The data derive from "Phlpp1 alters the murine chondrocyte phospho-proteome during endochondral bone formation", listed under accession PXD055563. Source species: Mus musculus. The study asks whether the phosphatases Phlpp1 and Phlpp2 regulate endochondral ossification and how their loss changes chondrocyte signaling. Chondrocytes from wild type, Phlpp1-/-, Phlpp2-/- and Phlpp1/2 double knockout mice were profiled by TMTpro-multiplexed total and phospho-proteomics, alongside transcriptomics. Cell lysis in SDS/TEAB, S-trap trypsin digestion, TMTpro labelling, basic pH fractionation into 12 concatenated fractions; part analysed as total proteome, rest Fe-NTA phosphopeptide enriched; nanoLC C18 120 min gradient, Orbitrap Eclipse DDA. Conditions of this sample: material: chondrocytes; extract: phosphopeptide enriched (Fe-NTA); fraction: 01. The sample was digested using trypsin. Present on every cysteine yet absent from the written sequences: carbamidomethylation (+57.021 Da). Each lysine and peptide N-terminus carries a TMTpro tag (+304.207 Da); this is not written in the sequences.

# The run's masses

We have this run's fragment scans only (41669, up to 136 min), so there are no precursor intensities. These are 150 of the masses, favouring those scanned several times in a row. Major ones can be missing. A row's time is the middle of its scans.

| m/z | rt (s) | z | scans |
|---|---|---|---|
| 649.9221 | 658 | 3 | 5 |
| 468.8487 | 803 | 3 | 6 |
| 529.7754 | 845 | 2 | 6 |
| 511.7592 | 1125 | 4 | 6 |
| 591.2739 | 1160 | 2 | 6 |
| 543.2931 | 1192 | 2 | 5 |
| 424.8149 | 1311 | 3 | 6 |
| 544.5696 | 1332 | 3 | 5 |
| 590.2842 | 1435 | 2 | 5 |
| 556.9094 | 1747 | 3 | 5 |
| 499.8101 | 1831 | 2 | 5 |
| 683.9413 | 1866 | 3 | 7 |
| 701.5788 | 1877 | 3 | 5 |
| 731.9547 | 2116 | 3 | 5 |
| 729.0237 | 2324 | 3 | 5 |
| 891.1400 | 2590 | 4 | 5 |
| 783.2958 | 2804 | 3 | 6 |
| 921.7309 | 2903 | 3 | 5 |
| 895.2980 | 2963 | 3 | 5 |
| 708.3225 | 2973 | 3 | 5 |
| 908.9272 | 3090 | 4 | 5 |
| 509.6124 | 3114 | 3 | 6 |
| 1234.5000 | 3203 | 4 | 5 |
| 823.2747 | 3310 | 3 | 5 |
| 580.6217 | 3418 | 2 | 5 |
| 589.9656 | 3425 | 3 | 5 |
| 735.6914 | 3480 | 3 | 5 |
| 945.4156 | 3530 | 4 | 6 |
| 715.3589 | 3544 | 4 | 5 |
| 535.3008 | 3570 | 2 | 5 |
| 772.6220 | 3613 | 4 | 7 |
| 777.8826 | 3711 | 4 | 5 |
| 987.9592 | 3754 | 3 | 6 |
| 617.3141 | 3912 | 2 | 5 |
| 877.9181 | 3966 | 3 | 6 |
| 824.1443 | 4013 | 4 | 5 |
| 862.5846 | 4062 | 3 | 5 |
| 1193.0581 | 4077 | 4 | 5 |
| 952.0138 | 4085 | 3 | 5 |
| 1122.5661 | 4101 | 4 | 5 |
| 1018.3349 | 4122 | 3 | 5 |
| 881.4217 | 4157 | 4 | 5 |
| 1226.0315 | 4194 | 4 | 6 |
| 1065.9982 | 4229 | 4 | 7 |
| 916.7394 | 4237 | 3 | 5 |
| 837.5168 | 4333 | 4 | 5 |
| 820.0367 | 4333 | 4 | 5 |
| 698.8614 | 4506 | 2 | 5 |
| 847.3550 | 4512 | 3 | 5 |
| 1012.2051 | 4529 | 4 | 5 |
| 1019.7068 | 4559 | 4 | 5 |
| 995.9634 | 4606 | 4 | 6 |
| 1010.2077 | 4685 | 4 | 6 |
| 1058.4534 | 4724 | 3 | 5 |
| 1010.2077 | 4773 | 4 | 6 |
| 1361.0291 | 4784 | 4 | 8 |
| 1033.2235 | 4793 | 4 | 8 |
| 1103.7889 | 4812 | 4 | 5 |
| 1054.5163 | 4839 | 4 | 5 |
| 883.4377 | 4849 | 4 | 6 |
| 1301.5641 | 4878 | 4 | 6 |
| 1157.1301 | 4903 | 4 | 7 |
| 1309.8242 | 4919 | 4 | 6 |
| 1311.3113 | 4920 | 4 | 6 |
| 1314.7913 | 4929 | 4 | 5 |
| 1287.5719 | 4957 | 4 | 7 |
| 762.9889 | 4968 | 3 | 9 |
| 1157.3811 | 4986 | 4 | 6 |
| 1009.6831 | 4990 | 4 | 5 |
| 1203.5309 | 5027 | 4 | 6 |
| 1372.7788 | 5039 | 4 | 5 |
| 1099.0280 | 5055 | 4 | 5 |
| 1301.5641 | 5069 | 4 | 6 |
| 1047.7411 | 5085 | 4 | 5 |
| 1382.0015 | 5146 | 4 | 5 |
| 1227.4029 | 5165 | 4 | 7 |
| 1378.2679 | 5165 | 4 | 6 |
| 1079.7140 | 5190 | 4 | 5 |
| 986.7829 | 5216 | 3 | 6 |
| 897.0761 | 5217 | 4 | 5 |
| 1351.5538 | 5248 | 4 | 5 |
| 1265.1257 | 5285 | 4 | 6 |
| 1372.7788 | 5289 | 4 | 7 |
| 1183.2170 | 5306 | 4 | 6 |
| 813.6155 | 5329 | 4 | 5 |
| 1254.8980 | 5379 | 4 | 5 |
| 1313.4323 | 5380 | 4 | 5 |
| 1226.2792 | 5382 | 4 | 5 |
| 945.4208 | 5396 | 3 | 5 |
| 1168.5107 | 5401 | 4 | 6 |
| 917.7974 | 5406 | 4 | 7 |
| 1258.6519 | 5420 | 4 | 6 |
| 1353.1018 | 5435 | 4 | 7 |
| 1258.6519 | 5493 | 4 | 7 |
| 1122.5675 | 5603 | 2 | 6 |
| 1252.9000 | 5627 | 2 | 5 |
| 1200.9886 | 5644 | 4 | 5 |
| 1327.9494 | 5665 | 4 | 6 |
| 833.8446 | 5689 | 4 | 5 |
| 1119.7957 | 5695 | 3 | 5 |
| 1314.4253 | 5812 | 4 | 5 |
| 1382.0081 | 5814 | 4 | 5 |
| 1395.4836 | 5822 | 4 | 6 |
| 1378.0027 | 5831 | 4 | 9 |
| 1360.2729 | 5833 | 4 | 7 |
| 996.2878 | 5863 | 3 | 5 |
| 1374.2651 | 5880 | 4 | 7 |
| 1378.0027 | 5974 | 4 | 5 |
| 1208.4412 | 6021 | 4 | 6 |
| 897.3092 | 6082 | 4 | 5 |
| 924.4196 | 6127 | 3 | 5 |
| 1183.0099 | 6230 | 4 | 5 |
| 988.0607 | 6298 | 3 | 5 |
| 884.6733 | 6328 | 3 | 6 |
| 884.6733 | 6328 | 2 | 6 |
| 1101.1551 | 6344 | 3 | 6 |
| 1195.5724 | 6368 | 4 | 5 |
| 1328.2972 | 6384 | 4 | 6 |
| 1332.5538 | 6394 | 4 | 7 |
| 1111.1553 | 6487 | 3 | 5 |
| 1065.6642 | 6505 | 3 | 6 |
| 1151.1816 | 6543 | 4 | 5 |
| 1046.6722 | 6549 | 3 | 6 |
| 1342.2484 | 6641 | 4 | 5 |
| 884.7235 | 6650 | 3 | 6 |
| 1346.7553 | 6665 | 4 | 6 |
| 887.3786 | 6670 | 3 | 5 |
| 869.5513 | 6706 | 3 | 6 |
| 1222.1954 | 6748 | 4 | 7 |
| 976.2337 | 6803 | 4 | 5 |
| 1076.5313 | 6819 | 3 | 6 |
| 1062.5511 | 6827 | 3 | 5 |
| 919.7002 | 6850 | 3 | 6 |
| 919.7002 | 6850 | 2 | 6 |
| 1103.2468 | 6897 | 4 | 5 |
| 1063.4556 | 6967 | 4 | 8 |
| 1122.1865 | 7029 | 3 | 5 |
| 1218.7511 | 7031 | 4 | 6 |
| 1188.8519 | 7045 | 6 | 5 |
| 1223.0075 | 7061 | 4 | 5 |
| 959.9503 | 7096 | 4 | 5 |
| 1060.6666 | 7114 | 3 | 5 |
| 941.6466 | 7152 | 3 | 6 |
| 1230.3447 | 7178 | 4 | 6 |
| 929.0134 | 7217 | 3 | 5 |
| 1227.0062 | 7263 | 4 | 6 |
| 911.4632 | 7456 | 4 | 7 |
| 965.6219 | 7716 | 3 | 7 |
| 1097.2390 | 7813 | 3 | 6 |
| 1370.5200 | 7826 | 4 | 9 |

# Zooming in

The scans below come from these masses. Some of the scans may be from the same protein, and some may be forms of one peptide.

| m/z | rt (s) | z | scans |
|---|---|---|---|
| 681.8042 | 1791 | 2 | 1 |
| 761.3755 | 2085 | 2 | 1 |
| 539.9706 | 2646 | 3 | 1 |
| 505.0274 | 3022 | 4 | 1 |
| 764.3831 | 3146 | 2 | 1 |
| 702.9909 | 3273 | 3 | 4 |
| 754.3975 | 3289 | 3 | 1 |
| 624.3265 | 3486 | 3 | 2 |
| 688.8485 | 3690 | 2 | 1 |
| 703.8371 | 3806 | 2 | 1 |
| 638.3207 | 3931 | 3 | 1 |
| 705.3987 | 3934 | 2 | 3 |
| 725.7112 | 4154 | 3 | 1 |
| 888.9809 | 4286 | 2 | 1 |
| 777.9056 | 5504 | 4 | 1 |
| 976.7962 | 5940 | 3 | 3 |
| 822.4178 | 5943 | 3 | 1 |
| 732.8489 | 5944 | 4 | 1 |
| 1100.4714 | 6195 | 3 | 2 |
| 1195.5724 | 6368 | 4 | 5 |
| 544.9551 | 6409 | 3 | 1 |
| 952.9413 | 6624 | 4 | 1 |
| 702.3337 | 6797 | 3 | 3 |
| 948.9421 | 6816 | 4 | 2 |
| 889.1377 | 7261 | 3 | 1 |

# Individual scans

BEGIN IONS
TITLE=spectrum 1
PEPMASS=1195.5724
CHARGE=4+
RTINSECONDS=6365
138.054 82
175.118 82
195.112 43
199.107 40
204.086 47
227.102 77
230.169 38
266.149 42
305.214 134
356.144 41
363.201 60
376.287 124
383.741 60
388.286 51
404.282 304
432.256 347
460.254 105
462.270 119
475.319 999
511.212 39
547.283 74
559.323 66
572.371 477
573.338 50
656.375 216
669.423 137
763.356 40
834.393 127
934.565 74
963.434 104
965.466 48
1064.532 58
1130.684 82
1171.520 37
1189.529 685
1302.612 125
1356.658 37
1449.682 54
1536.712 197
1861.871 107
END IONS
Call: VAPPPPALT(ph)PDSQTVDSSCKT(ph)PEVSFLPEEASEDTGVR - 25% or VAPPPPALT(ph)PDSQTVDS(ph)SCKTPEVSFLPEEASEDTGVR - 10% or VAPPPPALT(ph)PDSQTVDSS(ph)CKTPEVSFLPEEASEDTGVR - 10% or VAPPPPALT(ph)PDS(ph)QTVDSSCKTPEVSFLPEEASEDTGVR - 10%
Peak assignments (first sequence): 175.12 y1 | 432.26 y4 | 547.28 y5 | 763.36 y7 | 834.39 y8 | 963.43 y9 | 1189.53 y11 | 1302.61 y12 | 1449.68 y13 | 1536.71 y14 | 1861.87 y17 | 404.28 b1 | 475.32 b2 | 572.37 b3 | 669.42 b4 | 934.57 b7 | 1171.52 y11-18 | 1130.68 b9-98 | 376.29 a1 | 195.11 PP internal | 199.11 PE-28 internal | 227.10 PE internal | 266.15 APP internal | 356.14 PEE internal | 363.20 APPP internal | 460.25 PPPPA internal | 573.34 PPPPAL internal | 305.21 whole tag

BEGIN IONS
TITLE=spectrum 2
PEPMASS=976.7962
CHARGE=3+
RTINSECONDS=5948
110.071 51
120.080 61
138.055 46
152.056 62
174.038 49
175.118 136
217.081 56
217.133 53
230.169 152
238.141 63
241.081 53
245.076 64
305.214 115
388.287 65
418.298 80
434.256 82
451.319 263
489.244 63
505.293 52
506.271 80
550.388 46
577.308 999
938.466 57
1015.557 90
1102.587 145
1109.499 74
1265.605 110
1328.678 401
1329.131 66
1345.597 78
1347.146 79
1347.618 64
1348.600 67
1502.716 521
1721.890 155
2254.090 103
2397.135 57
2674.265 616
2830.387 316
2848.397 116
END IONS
Call: EASWSEDRPGT(ph)PESPLLDAPFSR - 90%
Peak assignments: 175.12 y1 | 506.27 y4 | 577.31 y5 | 1015.56 y9 | 1102.59 y10 | 1328.68 y12 | 434.26 b1 | 505.29 b2 | 1109.50 b7 | 1265.61 b8 | 489.24 y4-17 | 1721.89 y16-98 | 2397.14 y22-98 | 1502.72 b11-98 | 2254.09 b18-98 | 217.08 SE internal | 245.08 ED internal | 120.08 imm(F) | 305.21 whole tag

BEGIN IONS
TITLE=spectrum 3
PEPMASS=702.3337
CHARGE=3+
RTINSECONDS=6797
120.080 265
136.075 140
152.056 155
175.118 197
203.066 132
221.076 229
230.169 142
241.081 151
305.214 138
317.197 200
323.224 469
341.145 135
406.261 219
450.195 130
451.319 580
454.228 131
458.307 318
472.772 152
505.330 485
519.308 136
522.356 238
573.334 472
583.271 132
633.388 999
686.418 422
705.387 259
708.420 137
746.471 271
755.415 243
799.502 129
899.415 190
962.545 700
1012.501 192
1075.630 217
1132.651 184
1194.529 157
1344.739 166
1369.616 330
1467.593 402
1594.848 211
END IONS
Call: TVQLTDLGVS(ph)DLEEDS - 98%
Peak assignments: 221.08 y2 | 406.26 b1 | 505.33 b2 | 633.39 b3 | 746.47 b4 | 962.55 b6 | 1075.63 b7 | 1132.65 b8 | 203.07 y2-18 | 305.21 whole tag

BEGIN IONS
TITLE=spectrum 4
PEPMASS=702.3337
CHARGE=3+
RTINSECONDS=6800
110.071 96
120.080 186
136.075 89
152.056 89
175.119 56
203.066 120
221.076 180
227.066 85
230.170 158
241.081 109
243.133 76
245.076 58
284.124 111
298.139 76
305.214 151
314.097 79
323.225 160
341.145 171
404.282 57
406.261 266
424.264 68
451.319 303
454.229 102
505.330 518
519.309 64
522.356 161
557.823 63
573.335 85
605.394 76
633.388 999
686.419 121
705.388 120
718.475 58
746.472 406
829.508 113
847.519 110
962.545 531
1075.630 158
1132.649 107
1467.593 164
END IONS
The same precursor as scan 3 and at about the same time. Recurring here: scan 3's b1, b2, b3, b4, b6, b7, b8 and y2.
Call: TVQLTDLGVS(ph)DLEEDS - 98%
Peak assignments: 221.08 y2 | 406.26 b1 | 505.33 b2 | 633.39 b3 | 746.47 b4 | 847.52 b5 | 962.55 b6 | 1075.63 b7 | 1132.65 b8 | 203.07 y2-18 | 829.51 b5-18 | 605.39 a3 | 718.48 a4 | 227.07 ED-18 internal | 243.13 LE internal | 245.08 ED internal | 305.21 whole tag

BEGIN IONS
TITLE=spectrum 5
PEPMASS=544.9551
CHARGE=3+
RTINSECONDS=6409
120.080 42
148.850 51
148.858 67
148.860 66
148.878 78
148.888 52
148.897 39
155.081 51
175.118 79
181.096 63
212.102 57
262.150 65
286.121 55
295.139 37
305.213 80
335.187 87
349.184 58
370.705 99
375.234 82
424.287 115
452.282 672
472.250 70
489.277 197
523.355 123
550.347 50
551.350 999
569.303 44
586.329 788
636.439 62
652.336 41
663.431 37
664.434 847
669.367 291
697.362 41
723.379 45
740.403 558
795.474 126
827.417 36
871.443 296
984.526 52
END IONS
Call: FVLMAT(ph)PNLSR - 99%
Peak assignments: 175.12 y1 | 262.15 y2 | 375.23 y3 | 489.28 y4 | 586.33 y5 | 452.28 b1 | 551.35 b2 | 664.43 b3 | 795.47 b4 | 472.25 y4-17 | 569.30 y5-17 | 669.37 y6-98 | 335.19 y6-98(2+) | 740.40 y7-98 | 370.71 y7-98(2+) | 871.44 y8-98 | 984.53 y9-98 | 424.29 a1 | 523.36 a2 | 636.44 a3 | 212.10 PN internal | 120.08 imm(F) | 305.21 whole tag

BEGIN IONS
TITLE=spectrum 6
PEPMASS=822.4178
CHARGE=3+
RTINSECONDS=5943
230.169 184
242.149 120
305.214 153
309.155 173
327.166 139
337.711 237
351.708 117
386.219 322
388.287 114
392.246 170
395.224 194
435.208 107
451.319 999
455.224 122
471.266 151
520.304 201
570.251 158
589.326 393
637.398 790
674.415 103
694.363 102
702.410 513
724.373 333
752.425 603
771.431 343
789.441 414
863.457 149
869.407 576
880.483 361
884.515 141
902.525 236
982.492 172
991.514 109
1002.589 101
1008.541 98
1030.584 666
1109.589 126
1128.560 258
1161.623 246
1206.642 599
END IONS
Call: SQS(ph)LSLQMPTQQDWK - 99%
Peak assignments: 451.32 y1 | 637.40 y2 | 752.43 y3 | 880.48 y4 | 1008.54 y5 | 1109.59 y6 | 1206.64 y7 | 392.25 b1 | 520.30 b2 | 1128.56 b7 | 863.46 y4-17 | 991.51 y5-17 | 724.37 y9-18(2+) | 589.33 b3-98 | 702.41 b4-98 | 789.44 b5-98 | 869.41 b5-18 | 902.53 b6-98 | 982.49 b6-18 | 1030.58 b7-98 | 1161.62 b8-98 | 242.15 LQ internal | 309.16 PTQ-18 internal | 327.17 PTQ internal | 455.22 PTQQ internal | 570.25 PTQQD internal | 305.21 whole tag

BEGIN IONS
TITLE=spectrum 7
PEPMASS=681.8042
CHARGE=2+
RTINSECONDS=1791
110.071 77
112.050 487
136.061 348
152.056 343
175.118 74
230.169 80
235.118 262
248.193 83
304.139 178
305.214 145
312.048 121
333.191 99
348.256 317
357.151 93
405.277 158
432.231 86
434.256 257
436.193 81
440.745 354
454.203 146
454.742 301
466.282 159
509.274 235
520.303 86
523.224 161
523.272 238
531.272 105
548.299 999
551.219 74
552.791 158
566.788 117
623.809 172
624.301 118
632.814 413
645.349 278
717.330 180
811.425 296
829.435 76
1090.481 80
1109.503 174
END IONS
Call: ENPPS(ph)PHSN - 98%
Peak assignments: 357.15 y3 | 454.20 y4 | 434.26 b1 | 548.30 b2 | 645.35 b3 | 436.19 y4-18 | 523.22 y5-98 | 717.33 y7-98 | 531.27 b2-17 | 811.43 b5-98 | 523.27 b7-98(2+) | 566.79 b8-98(2+) | 520.30 a2 | 632.81 p-98(2+) | 235.12 PH internal | 110.07 imm(H) | 305.21 whole tag

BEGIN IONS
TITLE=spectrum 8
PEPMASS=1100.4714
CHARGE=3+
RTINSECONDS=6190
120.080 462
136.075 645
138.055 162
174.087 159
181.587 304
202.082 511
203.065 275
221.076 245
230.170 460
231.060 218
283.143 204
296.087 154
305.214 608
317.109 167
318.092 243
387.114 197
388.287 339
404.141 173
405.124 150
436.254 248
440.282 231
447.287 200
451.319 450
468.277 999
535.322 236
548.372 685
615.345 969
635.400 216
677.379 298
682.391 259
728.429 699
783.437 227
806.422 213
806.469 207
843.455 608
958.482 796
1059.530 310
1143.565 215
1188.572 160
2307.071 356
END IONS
Call: YFIDDTES(ph)DEEEKDYYFSNSD - 80% or YFIDDTESDEEEKDYY(ph)FSNSD - 5%
Peak assignments (first sequence): 221.08 y2 | 468.28 b1 | 615.35 b2 | 728.43 b3 | 843.46 b4 | 958.48 b5 | 1059.53 b6 | 1188.57 b7 | 203.07 y2-18 | 317.11 y3-18 | 318.09 y3-17 | 404.14 y4-18 | 405.12 y4-17 | 2307.07 b14-98 | 440.28 a1 | 174.09 SN-28 internal | 202.08 SN internal | 231.06 DD internal | 677.38 EKD internal | 806.42 EEKD internal | 120.08 imm(F) | 136.08 imm(Y) | 305.21 whole tag

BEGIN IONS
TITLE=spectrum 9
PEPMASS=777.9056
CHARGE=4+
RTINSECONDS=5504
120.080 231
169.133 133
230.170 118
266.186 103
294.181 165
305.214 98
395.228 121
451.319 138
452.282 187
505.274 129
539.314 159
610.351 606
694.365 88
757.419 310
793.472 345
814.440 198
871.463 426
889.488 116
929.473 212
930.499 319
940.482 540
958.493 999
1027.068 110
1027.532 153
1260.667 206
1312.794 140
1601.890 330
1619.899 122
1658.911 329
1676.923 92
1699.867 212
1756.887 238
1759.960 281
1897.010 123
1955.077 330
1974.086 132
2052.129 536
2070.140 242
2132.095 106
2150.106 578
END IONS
Call: FSAFGGSPPVTGPGSAS(ph)ALRSPTSGK - 70% or FSAFGGSPPVTGPGSASALRS(ph)PTSGK - 20% or FSAFGGSPPVTGPGS(ph)ASALRSPTSGK - 5%
Peak assignments (first sequence): 451.32 y1 | 793.47 y5 | 694.37 y10(2+) | 1699.87 y14 | 1756.89 y15 | 929.47 y16(2+) | 1027.53 y18(2+) | 452.28 b1 | 539.31 b2 | 610.35 b3 | 757.42 b4 | 814.44 b5 | 871.46 b6 | 958.49 b7 | 1601.89 y14-98 | 1658.91 y15-98 | 1759.96 y16-98 | 1027.07 y19-98(2+) | 940.48 b7-18 | 930.50 a7 | 294.18 PPV internal | 395.23 PPVT internal | 120.08 imm(F) | 305.21 whole tag

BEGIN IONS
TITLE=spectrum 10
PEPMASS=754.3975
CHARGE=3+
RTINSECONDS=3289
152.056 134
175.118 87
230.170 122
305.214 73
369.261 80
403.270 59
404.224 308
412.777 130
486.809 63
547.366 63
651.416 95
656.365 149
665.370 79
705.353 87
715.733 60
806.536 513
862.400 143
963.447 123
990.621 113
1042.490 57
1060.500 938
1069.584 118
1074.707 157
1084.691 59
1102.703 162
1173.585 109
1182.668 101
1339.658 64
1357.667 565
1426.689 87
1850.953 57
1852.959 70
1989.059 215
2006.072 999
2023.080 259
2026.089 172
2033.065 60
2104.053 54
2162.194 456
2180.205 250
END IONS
Call: KS(ph)PSLPTGGTQDQTR - 80% or KSPS(ph)LPTGGTQDQTR - 15%
Peak assignments (first sequence): 175.12 y1 | 404.22 y3 | 862.40 y8 | 963.45 y9 | 1060.50 y10 | 1173.59 y11 | 1357.67 y13 | 369.26 b1(2+) | 1042.49 y10-18 | 1339.66 y13-18 | 1426.69 y14-98 | 806.54 b2-98 | 990.62 b4-98 | 305.21 whole tag

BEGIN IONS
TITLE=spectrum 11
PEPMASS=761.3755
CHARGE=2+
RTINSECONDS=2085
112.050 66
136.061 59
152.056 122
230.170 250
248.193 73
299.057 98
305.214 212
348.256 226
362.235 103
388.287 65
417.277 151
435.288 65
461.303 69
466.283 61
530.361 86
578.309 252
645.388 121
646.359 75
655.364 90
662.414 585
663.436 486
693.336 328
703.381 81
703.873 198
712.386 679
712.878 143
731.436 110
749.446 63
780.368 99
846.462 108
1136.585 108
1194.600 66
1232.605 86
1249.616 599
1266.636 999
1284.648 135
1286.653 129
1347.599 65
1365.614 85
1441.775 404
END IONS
Call: unassigned

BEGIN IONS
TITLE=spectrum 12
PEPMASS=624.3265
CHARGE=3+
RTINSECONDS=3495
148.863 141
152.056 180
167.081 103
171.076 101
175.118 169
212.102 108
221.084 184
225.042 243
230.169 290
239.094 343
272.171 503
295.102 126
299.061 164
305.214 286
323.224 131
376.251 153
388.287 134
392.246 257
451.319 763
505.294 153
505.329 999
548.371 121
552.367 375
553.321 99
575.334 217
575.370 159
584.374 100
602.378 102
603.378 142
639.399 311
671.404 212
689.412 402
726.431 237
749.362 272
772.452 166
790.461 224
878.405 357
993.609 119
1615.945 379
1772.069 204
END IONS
Call: SLPSTSS(ph)TSSTK - 50% or SLPSTS(ph)STSSTK - 30% or SLPSTSST(ph)SSTK - 15%
Peak assignments (first sequence): 451.32 y1 | 552.37 y2 | 639.40 y3 | 726.43 y4 | 392.25 b1 | 505.33 b2 | 602.38 b3 | 689.41 b4 | 790.46 b5 | 584.37 b3-18 | 671.40 b4-18 | 772.45 b5-18 | 305.21 whole tag

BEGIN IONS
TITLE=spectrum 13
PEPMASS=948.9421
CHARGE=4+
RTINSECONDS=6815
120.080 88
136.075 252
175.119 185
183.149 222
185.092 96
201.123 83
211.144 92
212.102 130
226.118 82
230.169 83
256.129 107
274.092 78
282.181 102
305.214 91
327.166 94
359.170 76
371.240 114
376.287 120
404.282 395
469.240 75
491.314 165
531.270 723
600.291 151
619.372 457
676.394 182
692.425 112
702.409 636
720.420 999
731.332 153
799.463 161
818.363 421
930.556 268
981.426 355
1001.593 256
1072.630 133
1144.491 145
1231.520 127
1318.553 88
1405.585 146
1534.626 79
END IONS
Call: VSQTPIAAGTGPNFSLSDLESSSYYSMS(ph)PGAMR - 99%
Peak assignments: 175.12 y1 | 531.27 y5 | 404.28 b1 | 491.31 b2 | 619.37 b3 | 720.42 b4 | 930.56 b6 | 1001.59 b7 | 1072.63 b8 | 600.29 y6-98 | 731.33 y7-98 | 818.36 y8-98 | 981.43 y9-98 | 1144.49 y10-98 | 1231.52 y11-98 | 1318.55 y12-98 | 1405.59 y13-98 | 1534.63 y14-98 | 702.41 b4-18 | 799.46 b5-18 | 376.29 a1 | 692.43 a4 | 183.15 PI-28 internal | 201.12 SL internal | 211.14 PI internal | 212.10 PN internal | 226.12 PGA internal | 256.13 TGP internal | 282.18 PIA internal | 327.17 QTP internal | 359.17 PNF internal | 120.08 imm(F) | 136.08 imm(Y) | 305.21 whole tag

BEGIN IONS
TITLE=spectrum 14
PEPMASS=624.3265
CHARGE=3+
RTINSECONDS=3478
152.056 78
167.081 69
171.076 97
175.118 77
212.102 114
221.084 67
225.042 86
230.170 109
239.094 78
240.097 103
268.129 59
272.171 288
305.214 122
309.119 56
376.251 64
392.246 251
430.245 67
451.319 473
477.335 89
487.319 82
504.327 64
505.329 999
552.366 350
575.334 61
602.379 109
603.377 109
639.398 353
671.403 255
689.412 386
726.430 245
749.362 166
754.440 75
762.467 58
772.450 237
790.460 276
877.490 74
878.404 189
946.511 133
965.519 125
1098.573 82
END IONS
Call: SLPSTSS(ph)TSSTK - 60% or SLPSTS(ph)STSSTK - 30% or SLPSTSST(ph)SSTK - 5%
Peak assignments (first sequence): 451.32 y1 | 552.37 y2 | 639.40 y3 | 726.43 y4 | 392.25 b1 | 505.33 b2 | 602.38 b3 | 689.41 b4 | 790.46 b5 | 877.49 b6 | 487.32 b2-18 | 671.40 b4-18 | 772.45 b5-18 | 946.51 b7-98 | 477.34 a2 | 762.47 a5 | 305.21 whole tag

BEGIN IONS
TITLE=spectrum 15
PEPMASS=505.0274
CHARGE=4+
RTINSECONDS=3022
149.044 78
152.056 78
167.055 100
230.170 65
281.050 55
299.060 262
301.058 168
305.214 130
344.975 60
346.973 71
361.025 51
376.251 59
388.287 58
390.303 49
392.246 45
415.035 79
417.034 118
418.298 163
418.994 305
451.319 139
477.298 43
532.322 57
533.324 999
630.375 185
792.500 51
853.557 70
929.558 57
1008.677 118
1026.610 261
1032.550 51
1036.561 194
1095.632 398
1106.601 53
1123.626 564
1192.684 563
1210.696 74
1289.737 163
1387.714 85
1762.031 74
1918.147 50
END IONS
Call: LDPPPS(ph)PHANRK - 99%
Peak assignments: 451.32 y1 | 792.50 y4 | 929.56 y5 | 1026.61 y6 | 1387.71 y9 | 418.30 b1 | 533.32 b2 | 630.38 b3 | 1095.63 y7-98 | 1192.68 y8-98 | 1289.74 y9-98 | 390.30 a1 | 305.21 whole tag

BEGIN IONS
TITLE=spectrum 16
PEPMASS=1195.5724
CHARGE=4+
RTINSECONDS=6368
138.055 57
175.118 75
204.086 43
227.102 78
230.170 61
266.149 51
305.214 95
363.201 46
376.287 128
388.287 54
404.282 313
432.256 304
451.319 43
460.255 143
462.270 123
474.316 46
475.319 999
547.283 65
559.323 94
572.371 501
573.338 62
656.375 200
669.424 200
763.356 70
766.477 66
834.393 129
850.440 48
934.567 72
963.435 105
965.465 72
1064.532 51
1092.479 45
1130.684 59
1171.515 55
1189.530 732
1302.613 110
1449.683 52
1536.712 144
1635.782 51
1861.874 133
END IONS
Call: VAPPPPALT(ph)PDSQTVDSSCKT(ph)PEVSFLPEEASEDTGVR - 30% or VAPPPPALT(ph)PDSQTVDS(ph)SCKTPEVSFLPEEASEDTGVR - 10% or VAPPPPALT(ph)PDSQTVDSS(ph)CKTPEVSFLPEEASEDTGVR - 10% or VAPPPPALT(ph)PDS(ph)QTVDSSCKTPEVSFLPEEASEDTGVR - 10%
Peak assignments (first sequence): 175.12 y1 | 432.26 y4 | 547.28 y5 | 763.36 y7 | 834.39 y8 | 963.44 y9 | 1092.48 y10 | 1189.53 y11 | 1302.61 y12 | 1449.68 y13 | 1536.71 y14 | 1635.78 y15 | 1861.87 y17 | 404.28 b1 | 475.32 b2 | 572.37 b3 | 669.42 b4 | 766.48 b5 | 934.57 b7 | 1171.52 y11-18 | 1130.68 b9-98 | 376.29 a1 | 227.10 PE internal | 266.15 APP internal | 363.20 APPP internal | 460.26 PPPPA internal | 573.34 PPPPAL internal | 305.21 whole tag

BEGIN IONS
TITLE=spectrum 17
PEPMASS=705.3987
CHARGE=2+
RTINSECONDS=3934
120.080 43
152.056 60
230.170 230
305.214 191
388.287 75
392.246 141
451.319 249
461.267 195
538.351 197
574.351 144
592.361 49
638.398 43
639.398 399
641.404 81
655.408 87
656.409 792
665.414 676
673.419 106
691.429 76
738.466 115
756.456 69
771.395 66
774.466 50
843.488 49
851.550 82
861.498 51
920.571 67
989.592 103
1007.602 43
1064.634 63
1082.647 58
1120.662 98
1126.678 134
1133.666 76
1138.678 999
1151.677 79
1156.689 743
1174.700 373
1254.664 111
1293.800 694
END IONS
Call: SS(ph)LVTSK - 99%
Peak assignments: 451.32 y1 | 538.35 y2 | 639.40 y3 | 738.47 y4 | 851.55 y5 | 392.25 b1 | 771.40 b4 | 920.57 y6-98 | 461.27 b2-98 | 574.35 b3-98 | 673.42 b4-98 | 774.47 b5-98 | 861.50 b6-98 | 656.41 p-98(2+) | 305.21 whole tag

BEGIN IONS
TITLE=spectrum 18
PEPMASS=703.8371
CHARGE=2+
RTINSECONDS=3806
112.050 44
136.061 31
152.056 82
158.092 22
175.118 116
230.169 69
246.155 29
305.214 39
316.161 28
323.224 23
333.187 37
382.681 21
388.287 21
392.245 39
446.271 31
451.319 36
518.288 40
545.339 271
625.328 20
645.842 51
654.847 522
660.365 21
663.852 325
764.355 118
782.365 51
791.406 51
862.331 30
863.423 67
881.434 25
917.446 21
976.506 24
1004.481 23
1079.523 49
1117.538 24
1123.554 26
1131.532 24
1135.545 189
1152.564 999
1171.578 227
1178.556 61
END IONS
Call: SGS(ph)MDVISAR - 98%
Peak assignments: 175.12 y1 | 246.16 y2 | 333.19 y3 | 446.27 y4 | 545.34 y5 | 660.37 y6 | 791.41 y7 | 392.25 b1 | 862.33 b5 | 158.09 y1-17 | 316.16 y3-17 | 917.45 y9-98 | 518.29 b3-98 | 764.36 b5-98 | 863.42 b6-98 | 976.51 b7-98 | 654.85 p-98(2+) | 305.21 whole tag

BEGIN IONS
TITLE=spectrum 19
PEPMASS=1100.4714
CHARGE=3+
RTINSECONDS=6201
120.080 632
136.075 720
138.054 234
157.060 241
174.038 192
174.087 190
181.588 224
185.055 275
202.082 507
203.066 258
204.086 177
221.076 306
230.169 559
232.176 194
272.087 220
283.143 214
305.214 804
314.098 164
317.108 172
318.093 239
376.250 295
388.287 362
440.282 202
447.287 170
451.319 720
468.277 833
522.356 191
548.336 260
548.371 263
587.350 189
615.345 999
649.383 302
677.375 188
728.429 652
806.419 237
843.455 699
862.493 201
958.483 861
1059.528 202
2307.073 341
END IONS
Call: YFIDDTES(ph)DEEEKDYYFSNSD - 75%
Peak assignments: 221.08 y2 | 468.28 b1 | 615.35 b2 | 728.43 b3 | 843.46 b4 | 958.48 b5 | 1059.53 b6 | 203.07 y2-18 | 317.11 y3-18 | 318.09 y3-17 | 2307.07 b14-98 | 440.28 a1 | 587.35 a2 | 174.09 SN-28 internal | 202.08 SN internal | 548.34 KD internal | 677.38 EKD internal | 806.42 EEKD internal | 120.08 imm(F) | 136.08 imm(Y) | 305.21 whole tag

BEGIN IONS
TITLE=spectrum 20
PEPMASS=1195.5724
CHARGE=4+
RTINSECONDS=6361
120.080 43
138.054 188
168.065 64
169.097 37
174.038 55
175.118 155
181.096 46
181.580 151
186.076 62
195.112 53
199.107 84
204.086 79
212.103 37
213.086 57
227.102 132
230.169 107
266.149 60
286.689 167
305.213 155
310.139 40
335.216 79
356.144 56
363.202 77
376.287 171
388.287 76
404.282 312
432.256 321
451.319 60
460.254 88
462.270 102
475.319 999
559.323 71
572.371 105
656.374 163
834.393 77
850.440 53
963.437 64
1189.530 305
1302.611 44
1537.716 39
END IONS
Call: VAPPPPALT(ph)PDSQTVDSSCKT(ph)PEVSFLPEEASEDTGVR - 10% or VAPPPPALT(ph)PDSQTVDSSCKTPEVS(ph)FLPEEASEDTGVR - 5% or VAPPPPALT(ph)PDSQTVDS(ph)SCKTPEVSFLPEEASEDTGVR - 5% or VAPPPPALT(ph)PDS(ph)QTVDSSCKTPEVSFLPEEASEDTGVR - 5%
Peak assignments (first sequence): 175.12 y1 | 432.26 y4 | 834.39 y8 | 963.44 y9 | 1189.53 y11 | 1302.61 y12 | 404.28 b1 | 475.32 b2 | 572.37 b3 | 376.29 a1 | 169.10 AP internal | 195.11 PP internal | 199.11 PE-28 internal | 213.09 PD internal | 227.10 PE internal | 266.15 APP internal | 356.14 PEE internal | 363.20 APPP internal | 460.25 PPPPA internal | 120.08 imm(F) | 305.21 whole tag

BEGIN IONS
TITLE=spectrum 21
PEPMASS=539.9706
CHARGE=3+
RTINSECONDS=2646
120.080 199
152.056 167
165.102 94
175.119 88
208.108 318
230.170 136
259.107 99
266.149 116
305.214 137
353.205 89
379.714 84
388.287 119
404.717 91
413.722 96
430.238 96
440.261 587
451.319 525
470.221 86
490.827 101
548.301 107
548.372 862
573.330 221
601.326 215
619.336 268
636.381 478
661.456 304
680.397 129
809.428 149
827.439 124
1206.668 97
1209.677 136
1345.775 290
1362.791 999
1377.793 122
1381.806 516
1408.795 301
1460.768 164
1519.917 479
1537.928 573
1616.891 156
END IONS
Call: NRS(ph)NTPIK - 60% or NRSNT(ph)PIK - 25%
Peak assignments (first sequence): 451.32 y1 | 661.46 y3 | 379.71 b4-98(2+) | 430.24 b5-98(2+) | 470.22 b5-18(2+) | 305.21 whole tag

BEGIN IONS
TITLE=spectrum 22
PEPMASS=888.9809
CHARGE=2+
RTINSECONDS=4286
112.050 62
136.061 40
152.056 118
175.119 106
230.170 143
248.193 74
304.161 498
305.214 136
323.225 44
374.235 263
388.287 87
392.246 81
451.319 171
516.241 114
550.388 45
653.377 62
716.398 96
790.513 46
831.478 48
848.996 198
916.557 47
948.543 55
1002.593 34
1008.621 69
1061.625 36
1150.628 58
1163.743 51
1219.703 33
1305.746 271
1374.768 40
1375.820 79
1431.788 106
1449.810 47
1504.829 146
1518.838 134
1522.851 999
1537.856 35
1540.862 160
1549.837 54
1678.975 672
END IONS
Call: S(ph)PFLKPDER - 99%
Peak assignments: 175.12 y1 | 304.16 y2 | 516.24 y4 | 948.54 y5 | 1061.63 y6 | 1305.75 y8 | 653.38 y8(2+) | 1163.74 b5-98 | 1375.82 b7-98 | 790.51 PFLK internal | 1002.59 PFLKPD internal | 305.21 whole tag

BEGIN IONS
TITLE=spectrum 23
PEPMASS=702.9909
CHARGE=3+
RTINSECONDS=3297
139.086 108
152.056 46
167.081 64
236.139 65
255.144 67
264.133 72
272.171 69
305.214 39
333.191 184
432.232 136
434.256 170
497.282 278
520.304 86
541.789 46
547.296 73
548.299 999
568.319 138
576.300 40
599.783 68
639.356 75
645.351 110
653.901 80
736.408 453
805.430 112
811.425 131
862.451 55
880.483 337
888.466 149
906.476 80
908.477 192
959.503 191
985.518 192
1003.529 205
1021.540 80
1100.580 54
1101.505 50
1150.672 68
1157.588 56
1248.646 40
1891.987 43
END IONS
Call: ENPPS(ph)PPTS(ph)PAAPQPR - 95%
Peak assignments: 272.17 y2 | 497.28 y4 | 568.32 y5 | 639.36 y6 | 736.41 y7 | 1101.51 y10 | 599.78 y11(2+) | 434.26 b1 | 548.30 b2 | 645.35 b3 | 255.14 y2-17 | 805.43 y8-98 | 906.48 y9-98 | 1003.53 y10-98 | 1100.58 y11-98 | 811.43 b5-98 | 908.48 b6-98 | 520.30 a2 | 305.21 whole tag

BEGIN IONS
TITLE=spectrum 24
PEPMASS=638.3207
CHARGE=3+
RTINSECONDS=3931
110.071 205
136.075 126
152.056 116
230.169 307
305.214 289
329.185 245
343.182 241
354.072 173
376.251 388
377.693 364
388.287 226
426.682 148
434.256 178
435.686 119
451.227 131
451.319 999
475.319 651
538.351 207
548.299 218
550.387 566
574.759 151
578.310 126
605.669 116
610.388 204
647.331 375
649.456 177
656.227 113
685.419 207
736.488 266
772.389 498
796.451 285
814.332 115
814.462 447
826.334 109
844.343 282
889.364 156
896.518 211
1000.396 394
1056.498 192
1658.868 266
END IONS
Call: SS(ph)SHSFCSVVK - 35% or SSS(ph)HSFCSVVK - 35% or S(ph)SSHSFCSVVK - 30%
Peak assignments (first sequence): 451.32 y1 | 550.39 y2 | 649.46 y3 | 736.49 y4 | 896.52 y5 | 435.69 b5(2+) | 548.30 b3-98 | 343.18 b4-98(2+) | 772.39 b5-98 | 426.68 b5-18(2+) | 110.07 imm(H) | 305.21 whole tag

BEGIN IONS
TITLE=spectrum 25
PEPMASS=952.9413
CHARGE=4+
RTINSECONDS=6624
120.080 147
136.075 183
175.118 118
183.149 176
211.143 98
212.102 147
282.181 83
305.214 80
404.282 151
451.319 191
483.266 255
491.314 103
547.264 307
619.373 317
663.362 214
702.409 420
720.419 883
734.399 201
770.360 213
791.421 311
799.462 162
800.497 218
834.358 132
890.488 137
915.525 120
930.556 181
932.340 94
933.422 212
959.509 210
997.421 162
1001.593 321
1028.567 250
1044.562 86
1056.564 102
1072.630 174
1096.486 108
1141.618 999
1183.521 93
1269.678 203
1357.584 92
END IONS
Relative to scan 13, this peptide measures about 16.00 Da heavier. The peaks in common include that scan's b1, b2, b3, b4, b6, b7, b8 and y1. Moved by the same mass: scan 13's y5 to 547.26.
Call: VSQTPIAAGTGPNFSLSDLESSSYYSMS(ph)PGAM(ox)R - 75% or VSQTPIAAGTGPNFSLSDLESSSYYS(ph)MSPGAM(ox)R - 15%
Peak assignments (first sequence): 175.12 y1 | 547.26 y5 | 932.34 y8 | 404.28 b1 | 491.31 b2 | 619.37 b3 | 720.42 b4 | 930.56 b6 | 1001.59 b7 | 1072.63 b8 | 483.27 y5-64 | 834.36 y8-98 | 997.42 y9-98 | 702.41 b4-18 | 799.46 b5-18 | 183.15 PI-28 internal | 211.14 PI internal | 212.10 PN internal | 282.18 PIA internal | 120.08 imm(F) | 136.08 imm(Y) | 305.21 whole tag

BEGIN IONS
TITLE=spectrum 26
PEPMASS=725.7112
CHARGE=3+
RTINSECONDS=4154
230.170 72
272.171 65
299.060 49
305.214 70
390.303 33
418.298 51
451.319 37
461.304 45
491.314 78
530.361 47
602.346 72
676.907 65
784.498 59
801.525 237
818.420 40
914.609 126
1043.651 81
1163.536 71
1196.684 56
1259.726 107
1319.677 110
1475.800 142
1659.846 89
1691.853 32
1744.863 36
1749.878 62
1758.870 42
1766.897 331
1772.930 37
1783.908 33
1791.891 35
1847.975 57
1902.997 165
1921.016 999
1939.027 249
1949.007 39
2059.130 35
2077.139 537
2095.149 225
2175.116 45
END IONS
Call: IS(ph)DSESEELPKPR - 95%
Peak assignments: 272.17 y2 | 801.53 y4 | 914.61 y5 | 1043.65 y6 | 1259.73 y8 | 1475.80 y10 | 418.30 b1 | 784.50 y4-17 | 1659.85 y12-98 | 602.35 b3-98 | 818.42 b5-98 | 1163.54 b8-98 | 390.30 a1 | 2175.12 p | 305.21 whole tag

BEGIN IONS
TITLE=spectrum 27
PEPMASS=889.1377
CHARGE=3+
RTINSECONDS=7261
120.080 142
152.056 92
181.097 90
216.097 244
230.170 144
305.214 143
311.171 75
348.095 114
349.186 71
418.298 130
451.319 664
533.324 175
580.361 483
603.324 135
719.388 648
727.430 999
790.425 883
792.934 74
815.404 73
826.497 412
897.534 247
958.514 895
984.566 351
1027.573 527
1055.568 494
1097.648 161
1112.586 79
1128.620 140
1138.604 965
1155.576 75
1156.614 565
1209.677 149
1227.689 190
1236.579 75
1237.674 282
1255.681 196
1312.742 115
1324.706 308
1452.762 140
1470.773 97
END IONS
Call: LDADAVS(ph)PTVSQLSAVFEK - 99%
Peak assignments: 451.32 y1 | 580.36 y2 | 727.43 y3 | 826.50 y4 | 897.53 y5 | 984.57 y6 | 1097.65 y7 | 1312.74 y9 | 418.30 b1 | 533.32 b2 | 719.39 b4 | 790.43 b5 | 958.51 b7-98 | 1055.57 b8-98 | 1156.61 b9-98 | 1236.58 b9-18 | 1255.68 b10-98 | 1470.77 b12-98 | 216.10 SQ internal | 120.08 imm(F) | 305.21 whole tag

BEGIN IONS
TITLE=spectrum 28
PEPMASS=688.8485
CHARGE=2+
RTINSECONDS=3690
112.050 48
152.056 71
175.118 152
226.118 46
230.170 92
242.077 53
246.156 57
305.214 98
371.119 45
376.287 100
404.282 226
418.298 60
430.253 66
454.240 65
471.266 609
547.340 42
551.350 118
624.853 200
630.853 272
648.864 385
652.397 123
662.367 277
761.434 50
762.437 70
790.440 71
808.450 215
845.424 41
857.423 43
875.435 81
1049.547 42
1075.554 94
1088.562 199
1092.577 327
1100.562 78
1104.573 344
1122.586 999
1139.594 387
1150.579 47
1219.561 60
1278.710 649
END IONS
Call: VFTSS(ph)PQAR - 90% or VFTS(ph)SPQAR - 10%
Peak assignments (first sequence): 175.12 y1 | 246.16 y2 | 471.27 y4 | 404.28 b1 | 551.35 b2 | 652.40 b3 | 454.24 y4-17 | 875.44 y8-98 | 808.45 b5-98 | 376.29 a1 | 305.21 whole tag

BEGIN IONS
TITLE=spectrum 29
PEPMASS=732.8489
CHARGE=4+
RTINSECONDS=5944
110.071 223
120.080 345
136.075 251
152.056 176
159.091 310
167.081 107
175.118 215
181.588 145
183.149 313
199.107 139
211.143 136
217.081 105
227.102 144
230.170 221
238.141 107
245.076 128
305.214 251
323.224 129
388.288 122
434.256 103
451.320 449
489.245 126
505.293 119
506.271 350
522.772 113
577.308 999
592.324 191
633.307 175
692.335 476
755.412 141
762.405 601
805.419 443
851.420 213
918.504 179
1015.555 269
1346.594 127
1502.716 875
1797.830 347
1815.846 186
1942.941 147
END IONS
The same neutral mass as scan 2, at another charge and at about the same time. A modification may sit on another residue here, which would move the fragments between the two sites. Recurring here: scan 2's b1, b2, y1, y4, y5 and y9.
Call: EASWSEDRPGTPES(ph)PLLDAPFSR - 50% or EASWSEDRPGT(ph)PESPLLDAPFSR - 35% or EASWS(ph)EDRPGTPESPLLDAPFSR - 10%
Peak assignments (first sequence): 175.12 y1 | 506.27 y4 | 577.31 y5 | 692.34 y6 | 805.42 y7 | 918.50 y8 | 1015.56 y9 | 434.26 b1 | 505.29 b2 | 592.32 b3 | 633.31 b8(2+) | 489.25 y4-17 | 1502.72 b11-18 | 1815.85 b14-98 | 183.15 PL-28 internal | 199.11 TP internal | 211.14 PL internal | 217.08 SE internal | 227.10 PE internal | 245.08 ED internal | 120.08 imm(F) | 159.09 imm(W) | 305.21 whole tag

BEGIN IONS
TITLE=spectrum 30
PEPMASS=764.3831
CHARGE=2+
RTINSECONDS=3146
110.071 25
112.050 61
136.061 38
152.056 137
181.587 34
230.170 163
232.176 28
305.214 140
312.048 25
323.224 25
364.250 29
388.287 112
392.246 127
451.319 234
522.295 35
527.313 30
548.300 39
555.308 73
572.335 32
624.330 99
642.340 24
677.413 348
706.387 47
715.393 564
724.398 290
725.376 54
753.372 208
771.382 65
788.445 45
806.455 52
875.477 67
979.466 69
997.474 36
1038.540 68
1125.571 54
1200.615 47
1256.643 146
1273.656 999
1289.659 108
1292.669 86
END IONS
Call: SYS(ph)EPEK - 99%
Peak assignments: 451.32 y1 | 677.41 y3 | 806.46 y4 | 392.25 b1 | 555.31 b2 | 788.45 y4-18 | 875.48 y5-98 | 1038.54 y6-98 | 624.33 b3-98 | 753.37 b4-98 | 979.47 b6-98 | 364.25 a1 | 527.31 a2 | 715.39 p-98(2+) | 305.21 whole tag

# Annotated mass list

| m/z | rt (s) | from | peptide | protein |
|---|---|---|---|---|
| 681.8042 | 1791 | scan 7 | ENPPS(ph)PHSN | Sfr1 |
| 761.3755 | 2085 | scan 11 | unknown | - |
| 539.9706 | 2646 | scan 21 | NRS(ph)NTPIK (site uncertain) | Gpi |
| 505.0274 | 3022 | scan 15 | LDPPPS(ph)PHANRK | Agap1 |
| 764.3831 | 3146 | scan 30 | SYS(ph)EPEK | Shroom3 (or a close relative) |
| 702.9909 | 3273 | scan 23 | ENPPS(ph)PPTS(ph)PAAPQPR | Sfr1 |
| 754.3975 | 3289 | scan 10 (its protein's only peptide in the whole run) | KS(ph)PSLPTGGTQDQTR (site uncertain) | Shroom4 (rests on one peptide) |
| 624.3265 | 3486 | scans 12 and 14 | SLPSTSS(ph)TSSTK (site uncertain) | Nfia |
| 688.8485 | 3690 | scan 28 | VFTSS(ph)PQAR (site uncertain) | Polr1g |
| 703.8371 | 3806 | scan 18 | SGS(ph)MDVISAR | Shroom3 |
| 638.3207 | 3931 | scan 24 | SS(ph)SHSFCSVVK (site uncertain) | Sfr1 |
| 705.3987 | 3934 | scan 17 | SS(ph)LVTSK | Ensa |
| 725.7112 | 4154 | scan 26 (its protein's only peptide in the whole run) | IS(ph)DSESEELPKPR | Iws1 (rests on one peptide) |
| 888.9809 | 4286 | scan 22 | S(ph)PFLKPDER | Scaf1 |
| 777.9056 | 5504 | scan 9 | FSAFGGSPPVTGPGSAS(ph)ALRSPTSGK (site uncertain) | Polr1g |
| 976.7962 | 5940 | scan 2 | EASWSEDRPGT(ph)PESPLLDAPFSR | Shroom3 |
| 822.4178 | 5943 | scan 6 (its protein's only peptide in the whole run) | SQS(ph)LSLQMPTQQDWK | Ampd3 (rests on one peptide) |
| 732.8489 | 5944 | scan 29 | EASWSEDRPGTPES(ph)PLLDAPFSR (site uncertain) | Shroom3 |
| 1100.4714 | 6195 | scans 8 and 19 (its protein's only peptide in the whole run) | YFIDDTES(ph)DEEEKDYYFSNSD (site uncertain) | Mis18bp1 (rests on one peptide) |
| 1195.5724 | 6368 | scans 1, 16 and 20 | VAPPPPALT(ph)PDSQTVDSSCKT(ph)PEVSFLPEEASEDTGVR (only a guess) | Scaf1, if the peptide is right |
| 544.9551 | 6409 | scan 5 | FVLMAT(ph)PNLSR | Agap1 |
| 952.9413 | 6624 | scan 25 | VSQTPIAAGTGPNFSLSDLESSSYYSMS(ph)PGAM(ox)R (site uncertain) | Nfia |
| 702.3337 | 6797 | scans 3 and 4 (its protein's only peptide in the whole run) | TVQLTDLGVS(ph)DLEEDS | Ddx55 (rests on one peptide) |
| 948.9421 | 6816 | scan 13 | VSQTPIAAGTGPNFSLSDLESSSYYSMS(ph)PGAMR | Nfia |
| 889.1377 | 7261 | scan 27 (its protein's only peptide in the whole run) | LDADAVS(ph)PTVSQLSAVFEK | Ppp1r9b (rests on one peptide) |

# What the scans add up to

- Scans 2, 18, 29 and 30: 3 peptides of Protein Shroom3 (Shroom3, Q9QXN0). These scans cover residues 283-292, 899-921 and 1012-1018 of its 1986 residues. 1 of the peptides could also come from a close relative.
- Scans 5 and 15: 2 peptides of Arf-GAP with GTPase, ANK repeat and PH domain-containing protein 1 (Agap1, Q8BXK8). These scans cover residues 516-527 and 831-841 of its 857 residues.
- Scans 7, 23 and 24: 3 peptides of Swi5-dependent recombination DNA repair protein 1 homolog (Sfr1, Q8BP27). These scans cover residues 63-78, 111-119 and 139-149 of its 319 residues.
- Scans 9 and 28: 2 peptides of DNA-directed RNA polymerase I subunit RPA34 (Polr1g, Q76KJ5). These scans cover residues 82-90 and 150-175 of its 399 residues.
- Scans 12, 13, 14 and 25: 2 peptides of Nuclear factor 1 A-type (Nfia, Q02780). These scans cover residues 254-286 and 288-299 of its 532 residues.